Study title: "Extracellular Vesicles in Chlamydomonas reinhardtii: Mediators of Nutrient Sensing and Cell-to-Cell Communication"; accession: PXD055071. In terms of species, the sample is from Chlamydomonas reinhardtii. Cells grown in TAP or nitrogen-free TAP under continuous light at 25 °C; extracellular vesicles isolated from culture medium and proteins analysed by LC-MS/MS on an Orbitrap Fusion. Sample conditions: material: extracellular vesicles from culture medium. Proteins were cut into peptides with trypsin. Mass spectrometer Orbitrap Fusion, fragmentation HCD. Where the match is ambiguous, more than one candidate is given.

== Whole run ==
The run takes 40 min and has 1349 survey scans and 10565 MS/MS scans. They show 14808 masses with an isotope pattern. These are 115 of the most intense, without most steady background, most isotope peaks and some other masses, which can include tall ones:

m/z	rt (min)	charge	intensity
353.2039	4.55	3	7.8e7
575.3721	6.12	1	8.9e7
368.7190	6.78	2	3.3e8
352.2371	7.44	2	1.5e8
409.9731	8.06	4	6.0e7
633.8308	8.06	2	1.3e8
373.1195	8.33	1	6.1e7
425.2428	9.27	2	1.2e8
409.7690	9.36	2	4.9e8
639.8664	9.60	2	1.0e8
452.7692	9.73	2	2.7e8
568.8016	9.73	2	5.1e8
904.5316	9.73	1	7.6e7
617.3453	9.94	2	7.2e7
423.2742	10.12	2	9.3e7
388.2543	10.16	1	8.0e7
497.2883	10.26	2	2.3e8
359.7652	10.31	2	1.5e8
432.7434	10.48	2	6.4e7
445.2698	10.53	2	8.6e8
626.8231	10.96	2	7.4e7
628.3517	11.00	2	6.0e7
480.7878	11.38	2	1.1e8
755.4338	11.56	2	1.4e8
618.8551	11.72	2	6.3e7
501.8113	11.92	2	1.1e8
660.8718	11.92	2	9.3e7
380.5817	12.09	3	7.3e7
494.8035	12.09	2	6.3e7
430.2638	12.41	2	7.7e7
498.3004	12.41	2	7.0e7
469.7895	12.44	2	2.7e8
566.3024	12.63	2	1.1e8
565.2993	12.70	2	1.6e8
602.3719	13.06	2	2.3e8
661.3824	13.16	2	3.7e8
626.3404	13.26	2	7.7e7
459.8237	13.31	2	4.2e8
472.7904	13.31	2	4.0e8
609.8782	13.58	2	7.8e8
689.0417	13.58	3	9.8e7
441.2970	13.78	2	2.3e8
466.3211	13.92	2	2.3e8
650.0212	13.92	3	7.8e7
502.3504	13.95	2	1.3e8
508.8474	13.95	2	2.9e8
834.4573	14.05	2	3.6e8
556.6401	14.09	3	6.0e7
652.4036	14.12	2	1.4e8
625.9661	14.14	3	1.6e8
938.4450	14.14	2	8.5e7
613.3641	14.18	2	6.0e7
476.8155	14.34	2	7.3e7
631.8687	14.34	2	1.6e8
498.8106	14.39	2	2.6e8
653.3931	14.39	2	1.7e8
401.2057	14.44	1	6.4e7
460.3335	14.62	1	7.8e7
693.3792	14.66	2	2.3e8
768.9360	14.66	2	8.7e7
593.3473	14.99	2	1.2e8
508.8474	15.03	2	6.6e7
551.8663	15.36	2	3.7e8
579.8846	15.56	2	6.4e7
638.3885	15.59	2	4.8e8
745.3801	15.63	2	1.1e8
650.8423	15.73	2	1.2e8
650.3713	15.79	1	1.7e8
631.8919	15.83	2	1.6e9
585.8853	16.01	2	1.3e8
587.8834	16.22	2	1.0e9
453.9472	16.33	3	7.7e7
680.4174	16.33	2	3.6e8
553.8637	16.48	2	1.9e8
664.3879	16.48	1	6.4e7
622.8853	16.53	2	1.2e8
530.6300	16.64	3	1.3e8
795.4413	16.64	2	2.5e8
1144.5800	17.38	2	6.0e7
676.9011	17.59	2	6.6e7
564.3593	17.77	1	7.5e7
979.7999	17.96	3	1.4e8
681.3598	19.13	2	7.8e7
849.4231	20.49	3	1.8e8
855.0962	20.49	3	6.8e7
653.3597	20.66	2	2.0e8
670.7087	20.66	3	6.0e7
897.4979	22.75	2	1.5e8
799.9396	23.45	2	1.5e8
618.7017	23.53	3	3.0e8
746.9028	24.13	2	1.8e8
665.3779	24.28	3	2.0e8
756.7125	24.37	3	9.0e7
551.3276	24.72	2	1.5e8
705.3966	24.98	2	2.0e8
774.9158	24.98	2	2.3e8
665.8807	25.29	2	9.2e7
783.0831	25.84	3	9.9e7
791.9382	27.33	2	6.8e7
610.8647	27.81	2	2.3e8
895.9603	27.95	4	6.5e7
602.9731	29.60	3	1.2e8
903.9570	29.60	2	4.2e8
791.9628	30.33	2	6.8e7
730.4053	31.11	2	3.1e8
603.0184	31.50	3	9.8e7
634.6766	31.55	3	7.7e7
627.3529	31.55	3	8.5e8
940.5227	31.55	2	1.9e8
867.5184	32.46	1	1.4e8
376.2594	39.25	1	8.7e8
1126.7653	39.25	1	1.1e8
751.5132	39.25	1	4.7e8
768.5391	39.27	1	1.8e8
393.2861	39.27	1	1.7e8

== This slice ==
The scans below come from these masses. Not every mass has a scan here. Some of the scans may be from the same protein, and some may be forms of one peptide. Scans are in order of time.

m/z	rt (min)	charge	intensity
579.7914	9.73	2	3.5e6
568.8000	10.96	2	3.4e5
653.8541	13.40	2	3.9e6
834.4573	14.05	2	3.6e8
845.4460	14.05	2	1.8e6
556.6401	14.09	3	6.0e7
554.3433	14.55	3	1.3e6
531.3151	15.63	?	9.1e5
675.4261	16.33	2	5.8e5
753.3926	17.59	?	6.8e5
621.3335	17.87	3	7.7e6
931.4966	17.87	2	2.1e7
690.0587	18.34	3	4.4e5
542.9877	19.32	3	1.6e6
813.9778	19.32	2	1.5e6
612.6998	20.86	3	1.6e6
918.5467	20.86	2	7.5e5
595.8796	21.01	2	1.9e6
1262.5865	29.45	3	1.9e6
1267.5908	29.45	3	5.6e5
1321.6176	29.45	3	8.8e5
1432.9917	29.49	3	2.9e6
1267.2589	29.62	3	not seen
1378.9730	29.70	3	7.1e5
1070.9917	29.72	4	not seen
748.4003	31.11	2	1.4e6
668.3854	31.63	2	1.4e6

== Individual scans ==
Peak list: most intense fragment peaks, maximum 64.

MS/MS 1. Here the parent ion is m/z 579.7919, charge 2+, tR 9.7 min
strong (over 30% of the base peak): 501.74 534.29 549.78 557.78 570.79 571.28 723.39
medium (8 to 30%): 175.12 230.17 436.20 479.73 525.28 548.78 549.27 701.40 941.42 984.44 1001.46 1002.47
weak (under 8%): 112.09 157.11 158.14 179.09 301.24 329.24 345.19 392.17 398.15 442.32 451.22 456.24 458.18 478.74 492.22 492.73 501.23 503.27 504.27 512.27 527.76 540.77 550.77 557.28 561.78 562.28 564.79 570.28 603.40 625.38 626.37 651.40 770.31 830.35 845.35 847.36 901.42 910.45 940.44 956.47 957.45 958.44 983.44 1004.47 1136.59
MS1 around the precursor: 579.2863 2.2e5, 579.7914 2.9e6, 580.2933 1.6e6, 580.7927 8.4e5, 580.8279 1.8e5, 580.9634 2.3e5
Explained peaks: none made
Likeliest peptide: none found

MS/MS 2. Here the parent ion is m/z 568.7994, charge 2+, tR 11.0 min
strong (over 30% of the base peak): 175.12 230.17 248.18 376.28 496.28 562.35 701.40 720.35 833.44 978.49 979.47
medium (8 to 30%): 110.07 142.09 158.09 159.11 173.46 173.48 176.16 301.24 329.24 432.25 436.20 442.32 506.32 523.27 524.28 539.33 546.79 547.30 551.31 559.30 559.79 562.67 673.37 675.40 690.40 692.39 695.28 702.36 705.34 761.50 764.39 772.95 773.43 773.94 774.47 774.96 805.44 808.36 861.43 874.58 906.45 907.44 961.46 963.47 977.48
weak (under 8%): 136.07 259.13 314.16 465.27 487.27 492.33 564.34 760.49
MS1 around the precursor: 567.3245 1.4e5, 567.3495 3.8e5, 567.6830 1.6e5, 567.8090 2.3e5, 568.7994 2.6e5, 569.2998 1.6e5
Explained peaks: 175.12 [y1+ +R] | 436.20 [y3+ +C(cam)T] | 695.28 [y6+ +SGD] | 808.36 [y7+ +L] | 329.24 [b1+ +(tmt)-V] | 442.32 [b2+ +L] | 701.40 [b5+ +SGD] | 861.43 [b6+ +C(cam)] | 158.09 [y1-NH3+] | 301.24 [a1+] | 833.44 [a6+] | 559.79 [parent-H2O++] | 230.17 [cleaved tag]
Likeliest peptide: (tmt)-VLSGDC(cam)TR
Match probability: 95%
From: Uncharacterized protein (CHLRE_18g750047v5, A0A2K3CNK7)

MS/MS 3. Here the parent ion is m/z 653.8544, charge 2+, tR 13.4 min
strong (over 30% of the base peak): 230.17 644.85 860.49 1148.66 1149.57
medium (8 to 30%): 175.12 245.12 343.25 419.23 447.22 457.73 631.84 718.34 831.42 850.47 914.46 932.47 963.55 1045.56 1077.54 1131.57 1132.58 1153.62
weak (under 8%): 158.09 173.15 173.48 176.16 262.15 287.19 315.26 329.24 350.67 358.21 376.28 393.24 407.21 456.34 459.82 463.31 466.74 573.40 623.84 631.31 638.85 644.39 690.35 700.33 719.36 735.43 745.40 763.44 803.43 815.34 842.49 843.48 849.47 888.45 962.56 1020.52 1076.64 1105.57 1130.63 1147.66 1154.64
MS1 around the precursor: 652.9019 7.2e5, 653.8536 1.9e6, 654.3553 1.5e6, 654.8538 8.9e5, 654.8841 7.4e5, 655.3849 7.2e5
Explained peaks: 175.12 [y1+ +R] | 262.15 [y2+ +S] | 763.44 [y7+] | 860.49 [y8+ +P] | 1020.52 [y9+ +C(cam)] | 287.19 [b1+ +(tmt)-G] | 447.22 [b2+ +C(cam)] | 631.31 [b4+ +PS] | 718.34 [b5+ +S] | 831.42 [b6+ +L] | 932.47 [b7+ +T] | 1045.56 [b8+ +L] | 1132.58 [b9+ +S] | 158.09 [y1-NH3+] | 245.12 [y2-NH3+] | 358.21 [y3-NH3+] | 700.33 [b5-H2O+] | 914.46 [b7-H2O+] | 419.23 [a2+] | 690.35 [a5+] | 803.43 [a6+] | 644.85 [parent-H2O++] | 230.17 [cleaved tag]
Likeliest peptide: (tmt)-GC(cam)PSSLTLSR
Match probability: 99%
From: Uncharacterized protein (CHLRE_18g750047v5, A0A2K3CNK7)

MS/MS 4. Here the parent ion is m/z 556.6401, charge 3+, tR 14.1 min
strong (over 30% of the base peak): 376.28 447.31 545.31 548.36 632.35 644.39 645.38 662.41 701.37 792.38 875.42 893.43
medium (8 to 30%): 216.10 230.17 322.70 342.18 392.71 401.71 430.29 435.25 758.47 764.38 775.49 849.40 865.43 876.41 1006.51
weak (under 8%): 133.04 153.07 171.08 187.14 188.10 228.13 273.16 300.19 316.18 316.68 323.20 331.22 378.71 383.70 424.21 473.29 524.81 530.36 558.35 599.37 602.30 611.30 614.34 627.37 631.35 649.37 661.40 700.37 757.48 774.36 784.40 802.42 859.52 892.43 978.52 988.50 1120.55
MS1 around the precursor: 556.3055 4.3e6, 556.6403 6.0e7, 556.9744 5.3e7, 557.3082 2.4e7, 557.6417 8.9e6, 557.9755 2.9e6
Explained peaks: 376.28 [y1+ +K(tmt)] | 447.31 [y2+ +A] | 548.36 [y3+ +T] | 662.41 [y4+ +N] | 775.49 [y5+ +L] | 331.22 [b1+ +(tmt)-T] | 430.29 [b2+ +V] | 545.31 [b3+ +D] | 632.35 [b4+ +S] | 792.38 [b5+ +C(cam)] | 893.43 [b6+ +T] | 1006.51 [b7+ +L] | 1120.55 [b8+ +N] | 530.36 [y3-H2O+] | 644.39 [y4-H2O+] | 645.38 [y4-NH3+] | 322.70 [y4-H2O++] | 323.20 [y4-NH3++] | 757.48 [y5-H2O+] | 859.52 [y6-NH3+] | 611.30 [y9-NH3++] | 614.34 [b4-H2O+] | 774.36 [b5-H2O+] | 875.42 [b6-H2O+] | 988.50 [b7-H2O+] | 764.38 [a5+] | 865.43 [a6+] | 978.52 [a7+] | 188.10 [internal NT-CO] | 216.10 [internal NT] | 228.13 [internal LN] | 133.04 [imm C(cam)] | 230.17 [cleaved tag]
Likeliest peptide: (tmt)-TVDSC(cam)TLNTAK(tmt)
Match probability: 99%
From: Uncharacterized protein (CHLRE_18g750047v5, A0A2K3CNK7)

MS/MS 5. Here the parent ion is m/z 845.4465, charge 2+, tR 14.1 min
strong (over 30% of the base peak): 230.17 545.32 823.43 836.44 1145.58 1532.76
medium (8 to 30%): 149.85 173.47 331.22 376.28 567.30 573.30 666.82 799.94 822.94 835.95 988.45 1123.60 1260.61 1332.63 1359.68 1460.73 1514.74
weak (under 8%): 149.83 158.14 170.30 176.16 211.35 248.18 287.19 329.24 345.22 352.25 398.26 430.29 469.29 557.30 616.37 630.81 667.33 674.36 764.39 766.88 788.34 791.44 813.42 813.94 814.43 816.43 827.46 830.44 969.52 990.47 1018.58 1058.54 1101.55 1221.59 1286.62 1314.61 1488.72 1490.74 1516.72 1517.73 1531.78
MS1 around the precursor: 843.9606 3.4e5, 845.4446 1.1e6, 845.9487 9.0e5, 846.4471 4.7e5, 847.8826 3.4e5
Explained peaks: none made
Likeliest peptide: unidentified

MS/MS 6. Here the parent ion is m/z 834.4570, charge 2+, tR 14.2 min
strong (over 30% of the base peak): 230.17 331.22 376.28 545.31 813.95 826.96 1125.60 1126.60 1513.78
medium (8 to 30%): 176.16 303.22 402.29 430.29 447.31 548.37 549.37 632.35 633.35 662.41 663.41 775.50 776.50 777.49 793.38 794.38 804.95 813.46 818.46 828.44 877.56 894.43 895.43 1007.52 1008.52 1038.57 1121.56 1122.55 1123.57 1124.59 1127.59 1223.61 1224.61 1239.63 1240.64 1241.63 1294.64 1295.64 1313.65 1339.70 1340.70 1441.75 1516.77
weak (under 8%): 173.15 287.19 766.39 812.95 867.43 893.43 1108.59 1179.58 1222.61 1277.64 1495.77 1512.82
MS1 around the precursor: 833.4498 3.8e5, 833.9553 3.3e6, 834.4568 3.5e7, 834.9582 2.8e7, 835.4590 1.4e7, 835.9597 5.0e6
The same neutral mass as scan 4, in a different charge state and at about the same time. The peaks in common include that scan's b3+, b4+, b6+, y1+, y2+, y3+, y4+ and y5+.
Explained peaks: 376.28 [y1+ +K(tmt)] | 447.31 [y2+ +A] | 548.37 [y3+ +T] | 662.41 [y4+ +N] | 775.50 [y5+ +L] | 331.22 [b1+ +(tmt)-T] | 430.29 [b2+ +V] | 545.31 [b3+ +D] | 632.35 [b4+ +S] | 893.43 [b6+ +C(cam)T] | 303.22 [a1+] | 402.29 [a2+] | 230.17 [cleaved tag]
Likeliest peptide: (tmt)-TVDSC(cam)TLNTAK(tmt)
Match probability: 99%
From: Uncharacterized protein (CHLRE_18g750047v5, A0A2K3CNK7)

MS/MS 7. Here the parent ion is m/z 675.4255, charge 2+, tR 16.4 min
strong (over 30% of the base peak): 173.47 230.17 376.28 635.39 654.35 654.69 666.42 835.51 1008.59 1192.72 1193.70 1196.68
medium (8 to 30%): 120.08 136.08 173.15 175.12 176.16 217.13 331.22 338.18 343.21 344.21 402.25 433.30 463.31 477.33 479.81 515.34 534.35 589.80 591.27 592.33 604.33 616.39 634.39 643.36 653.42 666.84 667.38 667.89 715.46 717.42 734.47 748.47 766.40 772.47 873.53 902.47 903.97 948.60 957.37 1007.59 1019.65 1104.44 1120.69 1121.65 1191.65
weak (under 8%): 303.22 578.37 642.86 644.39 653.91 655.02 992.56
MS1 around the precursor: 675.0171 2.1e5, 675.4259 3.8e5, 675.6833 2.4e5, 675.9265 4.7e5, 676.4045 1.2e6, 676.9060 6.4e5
Explained peaks: 376.28 [y1+ +K(tmt)] | 477.33 [y2+ +T] | 578.37 [y3+ +T] | 635.39 [y4+ +G] | 734.47 [y5+ +V] | 835.51 [y6+ +T] | 948.60 [y7+ +L] | 331.22 [b1+ +(tmt)-T] | 402.25 [b2+ +A] | 515.34 [b3+ +L] | 616.39 [b4+ +T] | 715.46 [b5+ +V] | 772.47 [b6+ +G] | 873.53 [b7+ +T] | 303.22 [a1+] | 666.42 [parent-H2O++] | 230.17 [cleaved tag]
Likeliest peptide: (tmt)-TALTVGTTK(tmt)
Match probability: 99%
From: Uncharacterized protein (CHLRE_18g750047v5, A0A2K3CNK7)

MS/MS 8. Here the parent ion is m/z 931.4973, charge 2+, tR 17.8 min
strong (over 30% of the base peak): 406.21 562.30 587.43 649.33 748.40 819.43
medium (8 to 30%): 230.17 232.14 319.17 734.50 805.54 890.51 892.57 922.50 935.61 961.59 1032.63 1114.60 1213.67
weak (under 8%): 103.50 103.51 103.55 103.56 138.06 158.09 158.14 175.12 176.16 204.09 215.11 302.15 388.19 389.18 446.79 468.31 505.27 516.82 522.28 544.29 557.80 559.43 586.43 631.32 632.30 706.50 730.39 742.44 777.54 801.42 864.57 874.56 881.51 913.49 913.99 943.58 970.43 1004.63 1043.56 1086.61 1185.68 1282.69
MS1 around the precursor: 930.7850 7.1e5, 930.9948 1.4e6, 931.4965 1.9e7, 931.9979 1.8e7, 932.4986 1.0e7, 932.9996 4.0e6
Explained peaks: 175.12 [y1+ +R] | 232.14 [y2+ +G] | 319.17 [y3+ +S] | 406.21 [y4+ +S] | 505.27 [y5+ +V] | 562.30 [y6+ +G] | 649.33 [y7+ +S] | 748.40 [y8+ +V] | 819.43 [y9+ +A] | 970.43 [y10+ +C(triox)] | 587.43 [b1+ +(tmt)-K(tmt)] | 734.50 [b2+ +F] | 805.54 [b3+ +A] | 892.57 [b4+ +S] | 1043.56 [b5+ +C(triox)] | 1114.60 [b6+ +A] | 1213.67 [b7+ +V] | 158.09 [y1-NH3+] | 215.11 [y2-NH3+] | 302.15 [y3-NH3+] | 388.19 [y4-H2O+] | 389.18 [y4-NH3+] | 544.29 [y6-H2O+] | 631.32 [y7-H2O+] | 632.30 [y7-NH3+] | 730.39 [y8-H2O+] | 801.42 [y9-H2O+] | 874.56 [b4-H2O+] | 1282.69 [b8-H2O+] | 559.43 [a1+] | 706.50 [a2+] | 777.54 [a3+] | 864.57 [a4+] | 1086.61 [a6+] | 1185.68 [a7+] | 922.50 [parent-H2O++] | 230.17 [cleaved tag]
Likeliest peptide: (tmt)-K(tmt)FASC(triox)AVSGVSSGR
Match probability: 90%
From: Uncharacterized protein (CHLRE_18g750047v5, A0A2K3CNK7)

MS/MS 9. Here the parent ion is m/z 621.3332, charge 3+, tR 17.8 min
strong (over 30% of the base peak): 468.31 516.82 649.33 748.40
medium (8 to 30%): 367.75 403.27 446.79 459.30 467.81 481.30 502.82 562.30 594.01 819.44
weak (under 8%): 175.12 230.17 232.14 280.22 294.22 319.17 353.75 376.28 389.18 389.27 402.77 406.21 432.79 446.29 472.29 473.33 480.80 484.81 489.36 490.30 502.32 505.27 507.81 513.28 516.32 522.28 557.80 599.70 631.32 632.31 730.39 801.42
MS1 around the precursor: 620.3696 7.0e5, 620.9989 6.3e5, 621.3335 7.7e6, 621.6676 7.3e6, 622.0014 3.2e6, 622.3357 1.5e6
Same neutral mass as scan 8, at another charge and at about the same time. The peaks in common include that scan's y2+, y3+, y4+, y5+, y6+, y7+, y8+ and y9+.
Explained peaks: 175.12 [y1+ +R] | 232.14 [y2+ +G] | 319.17 [y3+ +S] | 406.21 [y4+ +S] | 505.27 [y5+ +V] | 562.30 [y6+ +G] | 649.33 [y7+ +S] | 748.40 [y8+ +V] | 819.44 [y9+ +A] | 294.22 [b1++ +(tmt)-K(tmt)] | 367.75 [b2++ +F] | 403.27 [b3++ +A] | 446.79 [b4++ +S] | 522.28 [b5++ +C(triox)] | 557.80 [b6++ +A] | 389.18 [y4-NH3+] | 631.32 [y7-H2O+] | 632.31 [y7-NH3+] | 730.39 [y8-H2O+] | 801.42 [y9-H2O+] | 513.28 [b5-H2O++] | 230.17 [cleaved tag]
Likeliest peptide: (tmt)-K(tmt)FASC(triox)AVSGVSSGR
Match probability: 90%
From: Uncharacterized protein (CHLRE_18g750047v5, A0A2K3CNK7)

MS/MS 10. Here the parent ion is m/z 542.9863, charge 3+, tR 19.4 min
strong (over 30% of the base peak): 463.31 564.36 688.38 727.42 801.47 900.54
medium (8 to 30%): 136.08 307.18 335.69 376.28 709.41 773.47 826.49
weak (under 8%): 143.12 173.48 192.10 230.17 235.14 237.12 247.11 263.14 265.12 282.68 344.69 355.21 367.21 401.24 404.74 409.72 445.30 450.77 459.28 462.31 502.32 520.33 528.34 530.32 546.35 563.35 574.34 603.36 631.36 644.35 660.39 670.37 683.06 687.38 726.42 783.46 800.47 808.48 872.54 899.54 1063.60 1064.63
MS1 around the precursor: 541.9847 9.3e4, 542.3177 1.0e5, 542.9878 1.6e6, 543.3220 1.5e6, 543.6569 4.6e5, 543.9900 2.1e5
Explained peaks: 376.28 [y1+ +K(tmt)] | 463.31 [y2+ +S] | 564.36 [y3+ +T] | 282.68 [y3++] | 727.42 [y4+ +Y] | 826.49 [y5+ +V] | 459.28 [b3+ +(tmt)-AGT] | 530.32 [b4+ +A] | 631.36 [b5+ +T] | 688.38 [b6+ +G] | 801.47 [b7+ +L] | 900.54 [b8+ +V] | 1063.60 [b9+ +Y] | 445.30 [y2-H2O+] | 546.35 [y3-H2O+] | 709.41 [y4-H2O+] | 355.21 [y4-H2O++] | 808.48 [y5-H2O+] | 404.74 [y5-H2O++] | 670.37 [b6-H2O+] | 783.46 [b7-H2O+] | 502.32 [a4+] | 603.36 [a5+] | 660.39 [a6+] | 773.47 [a7+] | 872.54 [a8+] | 235.14 [internal VY-CO] | 237.12 [internal YT-CO] | 247.11 [internal YT-H2O] | 263.14 [internal VY] | 265.12 [internal YT] | 136.08 [imm Y] | 230.17 [cleaved tag]
Likeliest peptide: (tmt)-AGTATGLVYTSK(tmt)
Match probability: 99%
From: Uncharacterized protein (CHLRE_18g750047v5, A0A2K3CNK7)

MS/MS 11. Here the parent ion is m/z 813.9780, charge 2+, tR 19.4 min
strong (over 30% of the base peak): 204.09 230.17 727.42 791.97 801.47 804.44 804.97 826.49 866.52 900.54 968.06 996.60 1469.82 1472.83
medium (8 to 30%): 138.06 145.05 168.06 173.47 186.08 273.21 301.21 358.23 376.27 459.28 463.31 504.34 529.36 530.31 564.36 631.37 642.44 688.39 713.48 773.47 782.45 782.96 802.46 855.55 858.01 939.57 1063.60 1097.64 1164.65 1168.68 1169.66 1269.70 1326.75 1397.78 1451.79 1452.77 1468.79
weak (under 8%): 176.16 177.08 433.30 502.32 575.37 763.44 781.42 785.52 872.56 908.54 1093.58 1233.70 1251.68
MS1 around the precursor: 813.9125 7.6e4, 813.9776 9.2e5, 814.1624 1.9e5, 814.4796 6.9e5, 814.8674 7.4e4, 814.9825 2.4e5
Same neutral mass as scan 10, in a different charge state and at about the same time. Recurring here: that scan's b7+, b8+, b9+, y1+, y2+, y3+, y4+ and y5+.
Explained peaks: 376.27 [y1+ +K(tmt)] | 463.31 [y2+ +S] | 564.36 [y3+ +T] | 727.42 [y4+ +Y] | 826.49 [y5+ +V] | 939.57 [y6+ +L] | 996.60 [y7+ +G] | 1097.64 [y8+ +T] | 1168.68 [y9+ +A] | 1326.75 [y11+ +GT] | 301.21 [b1+ +(tmt)-A] | 358.23 [b2+ +G] | 459.28 [b3+ +T] | 530.31 [b4+ +A] | 631.37 [b5+ +T] | 688.39 [b6+ +G] | 801.47 [b7+ +L] | 900.54 [b8+ +V] | 1063.60 [b9+ +Y] | 1164.65 [b10+ +T] | 1251.68 [b11+ +S] | 273.21 [a1+] | 502.32 [a4+] | 230.17 [cleaved tag]
Likeliest peptide: (tmt)-AGTATGLVYTSK(tmt)
Match probability: 99%
From: Uncharacterized protein (CHLRE_18g750047v5, A0A2K3CNK7)

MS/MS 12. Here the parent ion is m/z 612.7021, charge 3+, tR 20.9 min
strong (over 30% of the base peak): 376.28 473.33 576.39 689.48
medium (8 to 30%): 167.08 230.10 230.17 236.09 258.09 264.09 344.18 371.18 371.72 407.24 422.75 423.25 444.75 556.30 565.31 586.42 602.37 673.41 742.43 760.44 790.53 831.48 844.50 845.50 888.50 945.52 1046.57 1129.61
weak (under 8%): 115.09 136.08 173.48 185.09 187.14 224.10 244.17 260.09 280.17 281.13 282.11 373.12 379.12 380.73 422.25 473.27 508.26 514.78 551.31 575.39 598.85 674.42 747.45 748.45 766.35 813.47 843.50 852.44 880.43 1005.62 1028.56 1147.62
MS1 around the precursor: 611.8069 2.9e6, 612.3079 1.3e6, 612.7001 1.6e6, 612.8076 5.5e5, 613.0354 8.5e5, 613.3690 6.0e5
Explained peaks: 376.28 [y1+ +K(tmt)] | 576.39 [y3+ +TV] | 689.48 [y4+ +I] | 790.53 [y5+ +T] | 1005.62 [y8+ +GGT] | 602.37 [b4+] | 673.41 [b5+ +A] | 760.44 [b6+ +S] | 831.48 [b7+ +A] | 888.50 [b8+ +G] | 945.52 [b9+ +G] | 1046.57 [b10+ +T] | 1147.62 [b11+ +T] | 742.43 [b6-H2O+] | 813.47 [b7-H2O+] | 1028.56 [b10-H2O+] | 1129.61 [b11-H2O+] | 473.33 [a3+] | 230.17 [cleaved tag]
Likeliest peptide: (tmt)-TLGTASAGGTTITVK(tmt)
Match probability: 99%
From: Uncharacterized protein (CHLRE_18g750047v5, A0A2K3CNK7)

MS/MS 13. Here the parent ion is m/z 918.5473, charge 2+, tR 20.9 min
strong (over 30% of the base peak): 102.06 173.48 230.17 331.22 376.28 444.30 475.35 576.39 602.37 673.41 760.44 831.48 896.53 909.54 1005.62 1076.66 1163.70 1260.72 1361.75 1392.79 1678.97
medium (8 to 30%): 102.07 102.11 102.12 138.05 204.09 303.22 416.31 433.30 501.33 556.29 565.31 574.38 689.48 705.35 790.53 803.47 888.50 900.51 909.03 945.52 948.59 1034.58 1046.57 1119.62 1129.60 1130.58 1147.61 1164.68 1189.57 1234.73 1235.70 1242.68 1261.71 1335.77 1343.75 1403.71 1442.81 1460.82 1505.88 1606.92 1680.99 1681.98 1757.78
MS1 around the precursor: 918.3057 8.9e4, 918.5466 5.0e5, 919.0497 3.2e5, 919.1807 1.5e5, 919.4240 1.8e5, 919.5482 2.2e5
The same neutral mass as scan 12, in a different charge state and at about the same time. The peaks in common include that scan's b9+, b10+, b11+, y1+, y3+, y4+, y5+ and y8+.
Explained peaks: 376.28 [y1+ +K(tmt)] | 475.35 [y2+ +V] | 576.39 [y3+ +T] | 689.48 [y4+ +I] | 790.53 [y5+ +T] | 948.59 [y7+ +GT] | 1005.62 [y8+ +G] | 1076.66 [y9+ +A] | 1163.70 [y10+ +S] | 1234.73 [y11+ +A] | 1335.77 [y12+ +T] | 1392.79 [y13+ +G] | 1505.88 [y14+ +L] | 331.22 [b1+ +(tmt)-T] | 444.30 [b2+ +L] | 501.33 [b3+ +G] | 602.37 [b4+ +T] | 673.41 [b5+ +A] | 760.44 [b6+ +S] | 831.48 [b7+ +A] | 888.50 [b8+ +G] | 945.52 [b9+ +G] | 1046.57 [b10+ +T] | 1147.61 [b11+ +T] | 1260.72 [b12+ +I] | 1361.75 [b13+ +T] | 1460.82 [b14+ +V] | 1129.60 [b11-H2O+] | 1242.68 [b12-H2O+] | 1343.75 [b13-H2O+] | 1442.81 [b14-H2O+] | 303.22 [a1+] | 416.31 [a2+] | 574.38 [a4+] | 1119.62 [a11+] | 909.54 [parent-H2O++] | 230.17 [cleaved tag]
Likeliest peptide: (tmt)-TLGTASAGGTTITVK(tmt)
Match probability: 99%
From: Uncharacterized protein (CHLRE_18g750047v5, A0A2K3CNK7)

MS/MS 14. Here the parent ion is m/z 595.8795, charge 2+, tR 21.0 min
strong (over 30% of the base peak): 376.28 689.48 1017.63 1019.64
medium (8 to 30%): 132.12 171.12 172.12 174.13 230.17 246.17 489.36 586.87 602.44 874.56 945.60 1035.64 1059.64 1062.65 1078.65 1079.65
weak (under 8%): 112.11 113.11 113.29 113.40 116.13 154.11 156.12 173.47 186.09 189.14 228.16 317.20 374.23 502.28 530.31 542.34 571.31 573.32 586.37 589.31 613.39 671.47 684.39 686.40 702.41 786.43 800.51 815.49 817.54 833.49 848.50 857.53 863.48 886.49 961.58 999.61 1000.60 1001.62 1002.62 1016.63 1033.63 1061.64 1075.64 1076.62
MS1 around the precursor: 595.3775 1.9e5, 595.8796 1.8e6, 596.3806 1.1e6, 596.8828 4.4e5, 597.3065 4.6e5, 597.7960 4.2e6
Explained peaks: 376.28 [y1+ +K(tmt)] | 489.36 [y2+ +L] | 602.44 [y3+ +L] | 689.48 [y4+ +S] | 817.54 [y5+ +Q] | 874.56 [y6+ +G] | 317.20 [b1+ +(tmt)-S] | 374.23 [b2+ +G] | 502.28 [b3+ +Q] | 589.31 [b4+ +S] | 702.41 [b5+ +L] | 815.49 [b6+ +L] | 671.47 [y4-H2O+] | 800.51 [y5-NH3+] | 857.53 [y6-NH3+] | 571.31 [b4-H2O+] | 684.39 [b5-H2O+] | 586.87 [parent-H2O++] | 230.17 [cleaved tag]
Likeliest peptide: (tmt)-SGQSLLK(tmt)
Match probability: 98%
From: Uncharacterized protein (CHLRE_18g750047v5, A0A2K3CNK7)

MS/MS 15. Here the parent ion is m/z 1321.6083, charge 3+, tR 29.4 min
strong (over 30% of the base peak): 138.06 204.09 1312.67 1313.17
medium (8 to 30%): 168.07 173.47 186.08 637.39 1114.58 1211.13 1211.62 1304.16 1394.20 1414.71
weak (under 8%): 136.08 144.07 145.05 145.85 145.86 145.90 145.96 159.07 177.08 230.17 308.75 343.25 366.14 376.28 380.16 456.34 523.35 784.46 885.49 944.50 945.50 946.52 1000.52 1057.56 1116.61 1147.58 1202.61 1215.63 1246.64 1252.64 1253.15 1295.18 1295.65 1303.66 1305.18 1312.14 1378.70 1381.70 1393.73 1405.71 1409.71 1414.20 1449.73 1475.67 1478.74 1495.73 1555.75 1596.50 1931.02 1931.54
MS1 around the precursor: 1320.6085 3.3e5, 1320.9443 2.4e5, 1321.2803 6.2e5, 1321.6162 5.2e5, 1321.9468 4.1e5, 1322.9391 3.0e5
Explained peaks: 376.28 [y1+ +K(tmt)] | 523.35 [y2+ +F] | 637.39 [y3+ +N] | 784.46 [y4+ +F] | 885.49 [y5+ +T] | 1000.52 [y6+ +D] | 1057.56 [y7+ +G] | 1215.63 [y9+ +AS] | 1378.70 [y10+ +Y] | 343.25 [b1+ +(tmt)-L] | 456.34 [b2+ +L] | 138.06 [oxonium HexNAc fragment] | 144.07 [oxonium HexNAc fragment] | 168.07 [oxonium HexNAc-2H2O] | 186.08 [oxonium HexNAc-H2O] | 204.09 [oxonium HexNAc] | 366.14 [oxonium HexHexNAc] | 1211.13 [Y0++] | 1312.67 [Y1++] | 1414.20 [Y2++] | 136.08 [imm Y] | 1313.17 [Y1++ M+1]
Likeliest peptide: (tmt)-LLGN(HexNAc2Hex7)TTDVYASGDTFNFK(tmt) with an M+1 precursor
Match probability: 90%
From: Uncharacterized protein (CHLRE_18g750047v5, A0A2K3CNK7)

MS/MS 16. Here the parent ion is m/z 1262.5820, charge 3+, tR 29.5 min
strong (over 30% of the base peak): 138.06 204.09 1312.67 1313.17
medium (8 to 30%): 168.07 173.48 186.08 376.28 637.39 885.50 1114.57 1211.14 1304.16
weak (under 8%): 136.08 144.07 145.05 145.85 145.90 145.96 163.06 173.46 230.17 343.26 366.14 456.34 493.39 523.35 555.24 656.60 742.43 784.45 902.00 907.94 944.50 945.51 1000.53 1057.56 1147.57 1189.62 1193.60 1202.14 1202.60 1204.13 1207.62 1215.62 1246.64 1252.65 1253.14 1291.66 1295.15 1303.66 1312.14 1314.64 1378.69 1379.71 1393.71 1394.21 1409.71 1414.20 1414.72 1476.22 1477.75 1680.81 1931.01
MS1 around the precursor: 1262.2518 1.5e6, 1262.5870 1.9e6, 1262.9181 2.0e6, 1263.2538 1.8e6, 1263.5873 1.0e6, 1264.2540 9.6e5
Explained peaks: 376.28 [y1+ +K(tmt)] | 523.35 [y2+ +F] | 637.39 [y3+ +N] | 784.45 [y4+ +F] | 885.50 [y5+ +T] | 1000.53 [y6+ +D] | 1057.56 [y7+ +G] | 1215.62 [y9+ +AS] | 1378.69 [y10+ +Y] | 1477.75 [y11+ +V] | 343.26 [b1+ +(tmt)-L] | 456.34 [b2+ +L] | 1189.62 [b9-NH3+] | 138.06 [oxonium HexNAc fragment] | 144.07 [oxonium HexNAc fragment] | 168.07 [oxonium HexNAc-2H2O] | 186.08 [oxonium HexNAc-H2O] | 204.09 [oxonium HexNAc] | 366.14 [oxonium HexHexNAc] | 1211.14 [Y0++] | 1312.67 [Y1++] | 1414.20 [Y2++] | 136.08 [imm Y] | 230.17 [cleaved tag] | 1313.17 [Y1++ M+1]
Likeliest peptide: (tmt)-LLGNTTDVYASGDTFNFK(tmt) carrying about 1362 Da of N-glycan of unsettled composition, taking the precursor as the M+2 isotope peak
Match probability: 90%
From: Uncharacterized protein (CHLRE_18g750047v5, A0A2K3CNK7)

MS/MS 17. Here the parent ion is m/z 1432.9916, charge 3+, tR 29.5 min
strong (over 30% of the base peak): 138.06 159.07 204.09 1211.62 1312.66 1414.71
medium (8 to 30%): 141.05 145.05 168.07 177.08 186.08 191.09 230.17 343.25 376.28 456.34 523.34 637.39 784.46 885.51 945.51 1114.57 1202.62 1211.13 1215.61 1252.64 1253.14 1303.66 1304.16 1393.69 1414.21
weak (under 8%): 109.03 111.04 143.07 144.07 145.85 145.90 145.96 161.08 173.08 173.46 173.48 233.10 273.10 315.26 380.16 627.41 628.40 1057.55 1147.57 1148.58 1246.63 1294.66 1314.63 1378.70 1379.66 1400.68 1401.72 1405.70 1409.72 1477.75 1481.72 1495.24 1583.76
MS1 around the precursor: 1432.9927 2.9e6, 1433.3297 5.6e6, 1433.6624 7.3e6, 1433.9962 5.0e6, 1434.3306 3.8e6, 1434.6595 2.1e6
Explained peaks: 376.28 [y1+ +K(tmt)] | 523.34 [y2+ +F] | 637.39 [y3+ +N] | 784.46 [y4+ +F] | 885.51 [y5+ +T] | 1057.55 [y7+ +GD] | 1215.61 [y9+ +AS] | 1378.70 [y10+ +Y] | 1477.75 [y11+ +V] | 343.25 [b1+ +(tmt)-L] | 456.34 [b2+ +L] | 627.41 [b4+ +GN] | 315.26 [a1+] | 138.06 [oxonium HexNAc fragment] | 144.07 [oxonium HexNAc fragment] | 168.07 [oxonium HexNAc-2H2O] | 186.08 [oxonium HexNAc-H2O] | 204.09 [oxonium HexNAc] | 1211.13 [Y0++] | 1312.66 [Y1++] | 1414.21 [Y2++] | 1495.24 [Y3++] | 230.17 [cleaved tag] | 1211.62 [Y0++ M+1] | 1414.71 [Y2++ M+1]
Likeliest peptide: (tmt)-LLGNTTDVYASGDTFNFK(tmt) carrying about 1874 Da of N-glycan of unsettled composition, taking the precursor as the M+2 isotope peak
Match probability: 90%
From: Uncharacterized protein (CHLRE_18g750047v5, A0A2K3CNK7)

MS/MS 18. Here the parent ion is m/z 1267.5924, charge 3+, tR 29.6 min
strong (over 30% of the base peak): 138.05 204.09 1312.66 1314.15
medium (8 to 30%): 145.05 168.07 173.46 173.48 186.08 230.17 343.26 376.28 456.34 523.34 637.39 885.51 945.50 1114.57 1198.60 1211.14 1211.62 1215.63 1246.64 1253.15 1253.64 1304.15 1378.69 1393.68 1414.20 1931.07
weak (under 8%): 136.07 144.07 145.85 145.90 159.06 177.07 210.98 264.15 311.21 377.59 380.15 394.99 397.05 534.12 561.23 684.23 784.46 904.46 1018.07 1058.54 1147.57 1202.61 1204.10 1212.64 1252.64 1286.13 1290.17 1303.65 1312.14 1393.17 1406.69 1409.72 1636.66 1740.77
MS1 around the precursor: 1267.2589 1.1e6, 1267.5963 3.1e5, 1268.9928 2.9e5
Explained peaks: none made
Likeliest peptide: unidentified

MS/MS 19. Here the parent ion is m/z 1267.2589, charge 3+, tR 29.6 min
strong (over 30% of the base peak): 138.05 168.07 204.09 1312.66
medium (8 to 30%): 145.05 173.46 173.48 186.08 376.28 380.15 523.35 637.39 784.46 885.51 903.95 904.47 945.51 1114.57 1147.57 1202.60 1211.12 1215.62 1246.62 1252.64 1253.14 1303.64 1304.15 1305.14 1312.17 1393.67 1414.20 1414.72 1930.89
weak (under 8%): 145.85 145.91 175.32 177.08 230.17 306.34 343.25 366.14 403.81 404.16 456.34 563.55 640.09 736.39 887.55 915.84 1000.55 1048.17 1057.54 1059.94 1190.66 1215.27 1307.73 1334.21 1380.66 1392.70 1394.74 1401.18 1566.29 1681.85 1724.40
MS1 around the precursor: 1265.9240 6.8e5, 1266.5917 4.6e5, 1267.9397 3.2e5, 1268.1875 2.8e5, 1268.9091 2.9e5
Explained peaks: none made
Likeliest peptide: no reliable match

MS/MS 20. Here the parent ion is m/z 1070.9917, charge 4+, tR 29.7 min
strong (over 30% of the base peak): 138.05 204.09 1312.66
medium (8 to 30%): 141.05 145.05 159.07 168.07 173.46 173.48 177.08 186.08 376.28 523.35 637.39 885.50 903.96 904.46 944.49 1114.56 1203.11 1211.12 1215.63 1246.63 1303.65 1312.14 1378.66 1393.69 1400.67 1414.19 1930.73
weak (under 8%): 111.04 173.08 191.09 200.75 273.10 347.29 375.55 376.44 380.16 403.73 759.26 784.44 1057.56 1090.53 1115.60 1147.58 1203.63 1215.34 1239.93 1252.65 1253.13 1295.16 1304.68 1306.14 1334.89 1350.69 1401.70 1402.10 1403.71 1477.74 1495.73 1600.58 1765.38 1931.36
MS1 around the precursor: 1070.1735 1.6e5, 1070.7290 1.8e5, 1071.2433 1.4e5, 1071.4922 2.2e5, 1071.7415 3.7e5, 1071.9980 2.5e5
Explained peaks: 376.28 [y1+ +K(tmt)] | 523.35 [y2+ +F] | 637.39 [y3+ +N] | 784.44 [y4+ +F] | 885.50 [y5+ +T] | 1057.56 [y7+ +GD] | 1215.63 [y9+ +AS] | 1378.66 [y10+ +Y] | 1477.74 [y11+ +V] | 1403.71 [b12-H2O+] | 138.05 [oxonium HexNAc fragment] | 168.07 [oxonium HexNAc-2H2O] | 186.08 [oxonium HexNAc-H2O] | 204.09 [oxonium HexNAc] | 1211.12 [Y0++] | 1312.66 [Y1++] | 1414.19 [Y2++]
Likeliest peptide: (tmt)-LLGNTTDVYASGDTFNFK(tmt) with an N-glycan of about 1858 Da, composition not settled, taking the precursor as the M+2 isotope peak
Match probability: 90%
From: Uncharacterized protein (CHLRE_18g750047v5, A0A2K3CNK7)

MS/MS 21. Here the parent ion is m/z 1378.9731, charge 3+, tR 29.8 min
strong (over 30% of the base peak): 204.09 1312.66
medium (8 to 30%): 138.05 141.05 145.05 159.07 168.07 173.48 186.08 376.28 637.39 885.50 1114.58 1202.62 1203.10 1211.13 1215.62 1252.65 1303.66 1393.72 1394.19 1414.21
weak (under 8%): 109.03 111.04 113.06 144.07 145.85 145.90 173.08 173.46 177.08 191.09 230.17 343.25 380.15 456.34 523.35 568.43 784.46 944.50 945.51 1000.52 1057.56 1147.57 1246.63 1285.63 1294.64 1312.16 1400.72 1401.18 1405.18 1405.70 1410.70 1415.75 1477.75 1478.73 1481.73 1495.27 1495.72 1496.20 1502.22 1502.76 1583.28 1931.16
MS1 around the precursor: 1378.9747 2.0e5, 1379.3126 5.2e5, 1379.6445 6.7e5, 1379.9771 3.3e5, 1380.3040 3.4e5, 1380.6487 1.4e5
Explained peaks: 376.28 [y1+ +K(tmt)] | 523.35 [y2+ +F] | 637.39 [y3+ +N] | 784.46 [y4+ +F] | 885.50 [y5+ +T] | 1000.52 [y6+ +D] | 1057.56 [y7+ +G] | 1215.62 [y9+ +AS] | 1477.75 [y11+ +VY] | 343.25 [b1+ +(tmt)-L] | 456.34 [b2+ +L] | 138.05 [oxonium HexNAc fragment] | 144.07 [oxonium HexNAc fragment] | 168.07 [oxonium HexNAc-2H2O] | 186.08 [oxonium HexNAc-H2O] | 204.09 [oxonium HexNAc] | 1211.13 [Y0++] | 1312.66 [Y1++] | 1414.21 [Y2++] | 1495.27 [Y3++] | 230.17 [cleaved tag]
Likeliest peptide: (tmt)-LLGNTTDVYASGDTFNFK(tmt) carrying about 1712 Da of N-glycan of unsettled composition, taking the precursor as the M+2 isotope peak
Match probability: 90%
From: Uncharacterized protein (CHLRE_18g750047v5, A0A2K3CNK7)

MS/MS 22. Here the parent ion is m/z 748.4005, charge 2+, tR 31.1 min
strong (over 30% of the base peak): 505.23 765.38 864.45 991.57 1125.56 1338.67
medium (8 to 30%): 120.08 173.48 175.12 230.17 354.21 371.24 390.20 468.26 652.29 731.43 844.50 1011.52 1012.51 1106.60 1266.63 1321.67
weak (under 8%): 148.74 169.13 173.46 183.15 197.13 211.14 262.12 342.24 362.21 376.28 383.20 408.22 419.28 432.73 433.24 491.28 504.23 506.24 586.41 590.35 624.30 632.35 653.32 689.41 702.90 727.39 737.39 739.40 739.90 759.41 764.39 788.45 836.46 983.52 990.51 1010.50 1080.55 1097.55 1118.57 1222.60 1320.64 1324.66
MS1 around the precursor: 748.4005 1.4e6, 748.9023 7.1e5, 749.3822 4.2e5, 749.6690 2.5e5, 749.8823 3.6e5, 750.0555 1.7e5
Explained peaks: 175.12 [y1+ +R] | 371.24 [y3+ +PV] | 632.35 [y5+ +FN] | 844.50 [y7+ +LV] | 991.57 [y8+ +F] | 1106.60 [y9+ +D] | 390.20 [b1+ +(tmt)-C(cam)] | 505.23 [b2+ +D] | 652.29 [b3+ +F] | 765.38 [b4+ +L] | 864.45 [b5+ +V] | 1011.52 [b6+ +F] | 1125.56 [b7+ +N] | 1321.67 [b9+ +PV] | 354.21 [y3-NH3+] | 468.26 [y4-NH3+] | 362.21 [a1+] | 624.30 [a3+] | 737.39 [a4+] | 836.46 [a5+] | 983.52 [a6+] | 739.40 [parent-H2O++] | 169.13 [internal PV-CO] | 197.13 [internal PV] | 262.12 [internal FN] | 120.08 [imm F] | 230.17 [cleaved tag] | 739.90 [parent-H2O++ M+1]
Likeliest peptide: (tmt)-C(cam)DFLVFNPVR
Match probability: 99%
From: Uncharacterized protein (CHLRE_18g750047v5, A0A2K3CNK7)

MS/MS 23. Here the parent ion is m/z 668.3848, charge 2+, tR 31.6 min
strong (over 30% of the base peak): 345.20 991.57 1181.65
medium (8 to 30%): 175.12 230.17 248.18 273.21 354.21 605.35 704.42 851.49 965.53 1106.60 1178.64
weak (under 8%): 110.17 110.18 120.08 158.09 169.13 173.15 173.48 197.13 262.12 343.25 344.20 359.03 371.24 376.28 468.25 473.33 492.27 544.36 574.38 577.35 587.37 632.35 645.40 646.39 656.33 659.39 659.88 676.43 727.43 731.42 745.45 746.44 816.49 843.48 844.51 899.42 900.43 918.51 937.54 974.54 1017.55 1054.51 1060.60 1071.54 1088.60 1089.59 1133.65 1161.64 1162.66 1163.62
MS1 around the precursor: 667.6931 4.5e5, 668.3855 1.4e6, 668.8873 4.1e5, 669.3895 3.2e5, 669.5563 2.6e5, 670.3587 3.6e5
Relative to scan 22, this peptide measures about 160.03 Da lighter. The peaks in common include that scan's y1+, y3+, y5+, y7+ and y8+. Moved by the same mass: that scan's b2+ to 345.20 (b1+ here), b3+ to 492.27 (b2+ here), b4+ to 605.35 (b3+ here), b5+ to 704.42 (b4+ here), b6+ to 851.49 (b5+ here).
Explained peaks: 175.12 [y1+ +R] | 371.24 [y3+ +PV] | 632.35 [y5+ +FN] | 731.42 [y6+ +V] | 844.51 [y7+ +L] | 991.57 [y8+ +F] | 345.20 [b1+ +(tmt)-D] | 492.27 [b2+ +F] | 605.35 [b3+ +L] | 704.42 [b4+ +V] | 851.49 [b5+ +F] | 965.53 [b6+ +N] | 158.09 [y1-NH3+] | 354.21 [y3-NH3+] | 468.25 [y4-NH3+] | 974.54 [y8-NH3+] | 577.35 [a3+] | 676.43 [a4+] | 937.54 [a6+] | 169.13 [internal PV-CO] | 197.13 [internal PV] | 262.12 [internal FN] | 120.08 [imm F] | 230.17 [cleaved tag]
Likeliest peptide: (tmt)-DFLVFNPVR
Match probability: 99%
From: Uncharacterized protein (CHLRE_18g750047v5, A0A2K3CNK7)

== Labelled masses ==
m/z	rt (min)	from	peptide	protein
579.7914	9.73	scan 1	unassigned	-
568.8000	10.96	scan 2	(tmt)-VLSGDC(cam)TR	Uncharacterized protein (A0A2K3CNK7)
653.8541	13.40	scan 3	(tmt)-GC(cam)PSSLTLSR	Uncharacterized protein (A0A2K3CNK7)
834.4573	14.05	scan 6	(tmt)-TVDSC(cam)TLNTAK(tmt)	Uncharacterized protein (A0A2K3CNK7)
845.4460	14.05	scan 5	unassigned	-
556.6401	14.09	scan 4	(tmt)-TVDSC(cam)TLNTAK(tmt)	Uncharacterized protein (A0A2K3CNK7)
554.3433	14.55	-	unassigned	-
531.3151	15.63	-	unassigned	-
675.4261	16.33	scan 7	(tmt)-TALTVGTTK(tmt)	Uncharacterized protein (A0A2K3CNK7)
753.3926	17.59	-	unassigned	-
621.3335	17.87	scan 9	(tmt)-K(tmt)FASC(triox)AVSGVSSGR	Uncharacterized protein (A0A2K3CNK7)
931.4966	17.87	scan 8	(tmt)-K(tmt)FASC(triox)AVSGVSSGR	Uncharacterized protein (A0A2K3CNK7)
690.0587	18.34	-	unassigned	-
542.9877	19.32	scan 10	(tmt)-AGTATGLVYTSK(tmt)	Uncharacterized protein (A0A2K3CNK7)
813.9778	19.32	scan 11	(tmt)-AGTATGLVYTSK(tmt)	Uncharacterized protein (A0A2K3CNK7)
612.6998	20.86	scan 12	(tmt)-TLGTASAGGTTITVK(tmt)	Uncharacterized protein (A0A2K3CNK7)
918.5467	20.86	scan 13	(tmt)-TLGTASAGGTTITVK(tmt)	Uncharacterized protein (A0A2K3CNK7)
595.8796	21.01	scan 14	(tmt)-SGQSLLK(tmt)	Uncharacterized protein (A0A2K3CNK7)
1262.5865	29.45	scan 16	(tmt)-LLGNTTDVYASGDTFNFK(tmt), glycosylated (about 1362 Da of glycan, composition uncertain), taking the precursor as the M+2 isotope peak	Uncharacterized protein (A0A2K3CNK7)
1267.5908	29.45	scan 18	unassigned	-
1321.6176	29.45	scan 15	(tmt)-LLGN(HexNAc2Hex7)TTDVYASGDTFNFK(tmt) with an M+1 precursor	Uncharacterized protein (A0A2K3CNK7)
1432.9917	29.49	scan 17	(tmt)-LLGNTTDVYASGDTFNFK(tmt) with an N-glycan of about 1874 Da, composition not settled, taking the precursor as the M+2 isotope peak	Uncharacterized protein (A0A2K3CNK7)
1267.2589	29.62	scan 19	unassigned	-
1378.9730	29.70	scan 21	(tmt)-LLGNTTDVYASGDTFNFK(tmt) plus an N-glycan near 1712 Da; its composition is open, taking the precursor as the M+2 isotope peak	Uncharacterized protein (A0A2K3CNK7)
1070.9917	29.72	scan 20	(tmt)-LLGNTTDVYASGDTFNFK(tmt) plus an N-glycan near 1858 Da; its composition is open, taking the precursor as the M+2 isotope peak	Uncharacterized protein (A0A2K3CNK7)
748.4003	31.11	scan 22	(tmt)-C(cam)DFLVFNPVR	Uncharacterized protein (A0A2K3CNK7)
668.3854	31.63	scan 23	(tmt)-DFLVFNPVR	Uncharacterized protein (A0A2K3CNK7)

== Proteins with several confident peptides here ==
- Scans 2, 3, 4, 6, 7, 8, 9, 10, 11, 12, 13, 14, 15, 16, 17, 20, 21, 22 and 23: 11 peptides of Uncharacterized protein (CHLRE_18g750047v5, A0A2K3CNK7). These scans cover residues 1021-1031, 1345-1358, 1366-1383, 1449-1458, 1794-1801, 1934-1942, 2369-2380, 2478-2484, 2663-2672 and 2802-2816 of its 4534 residues.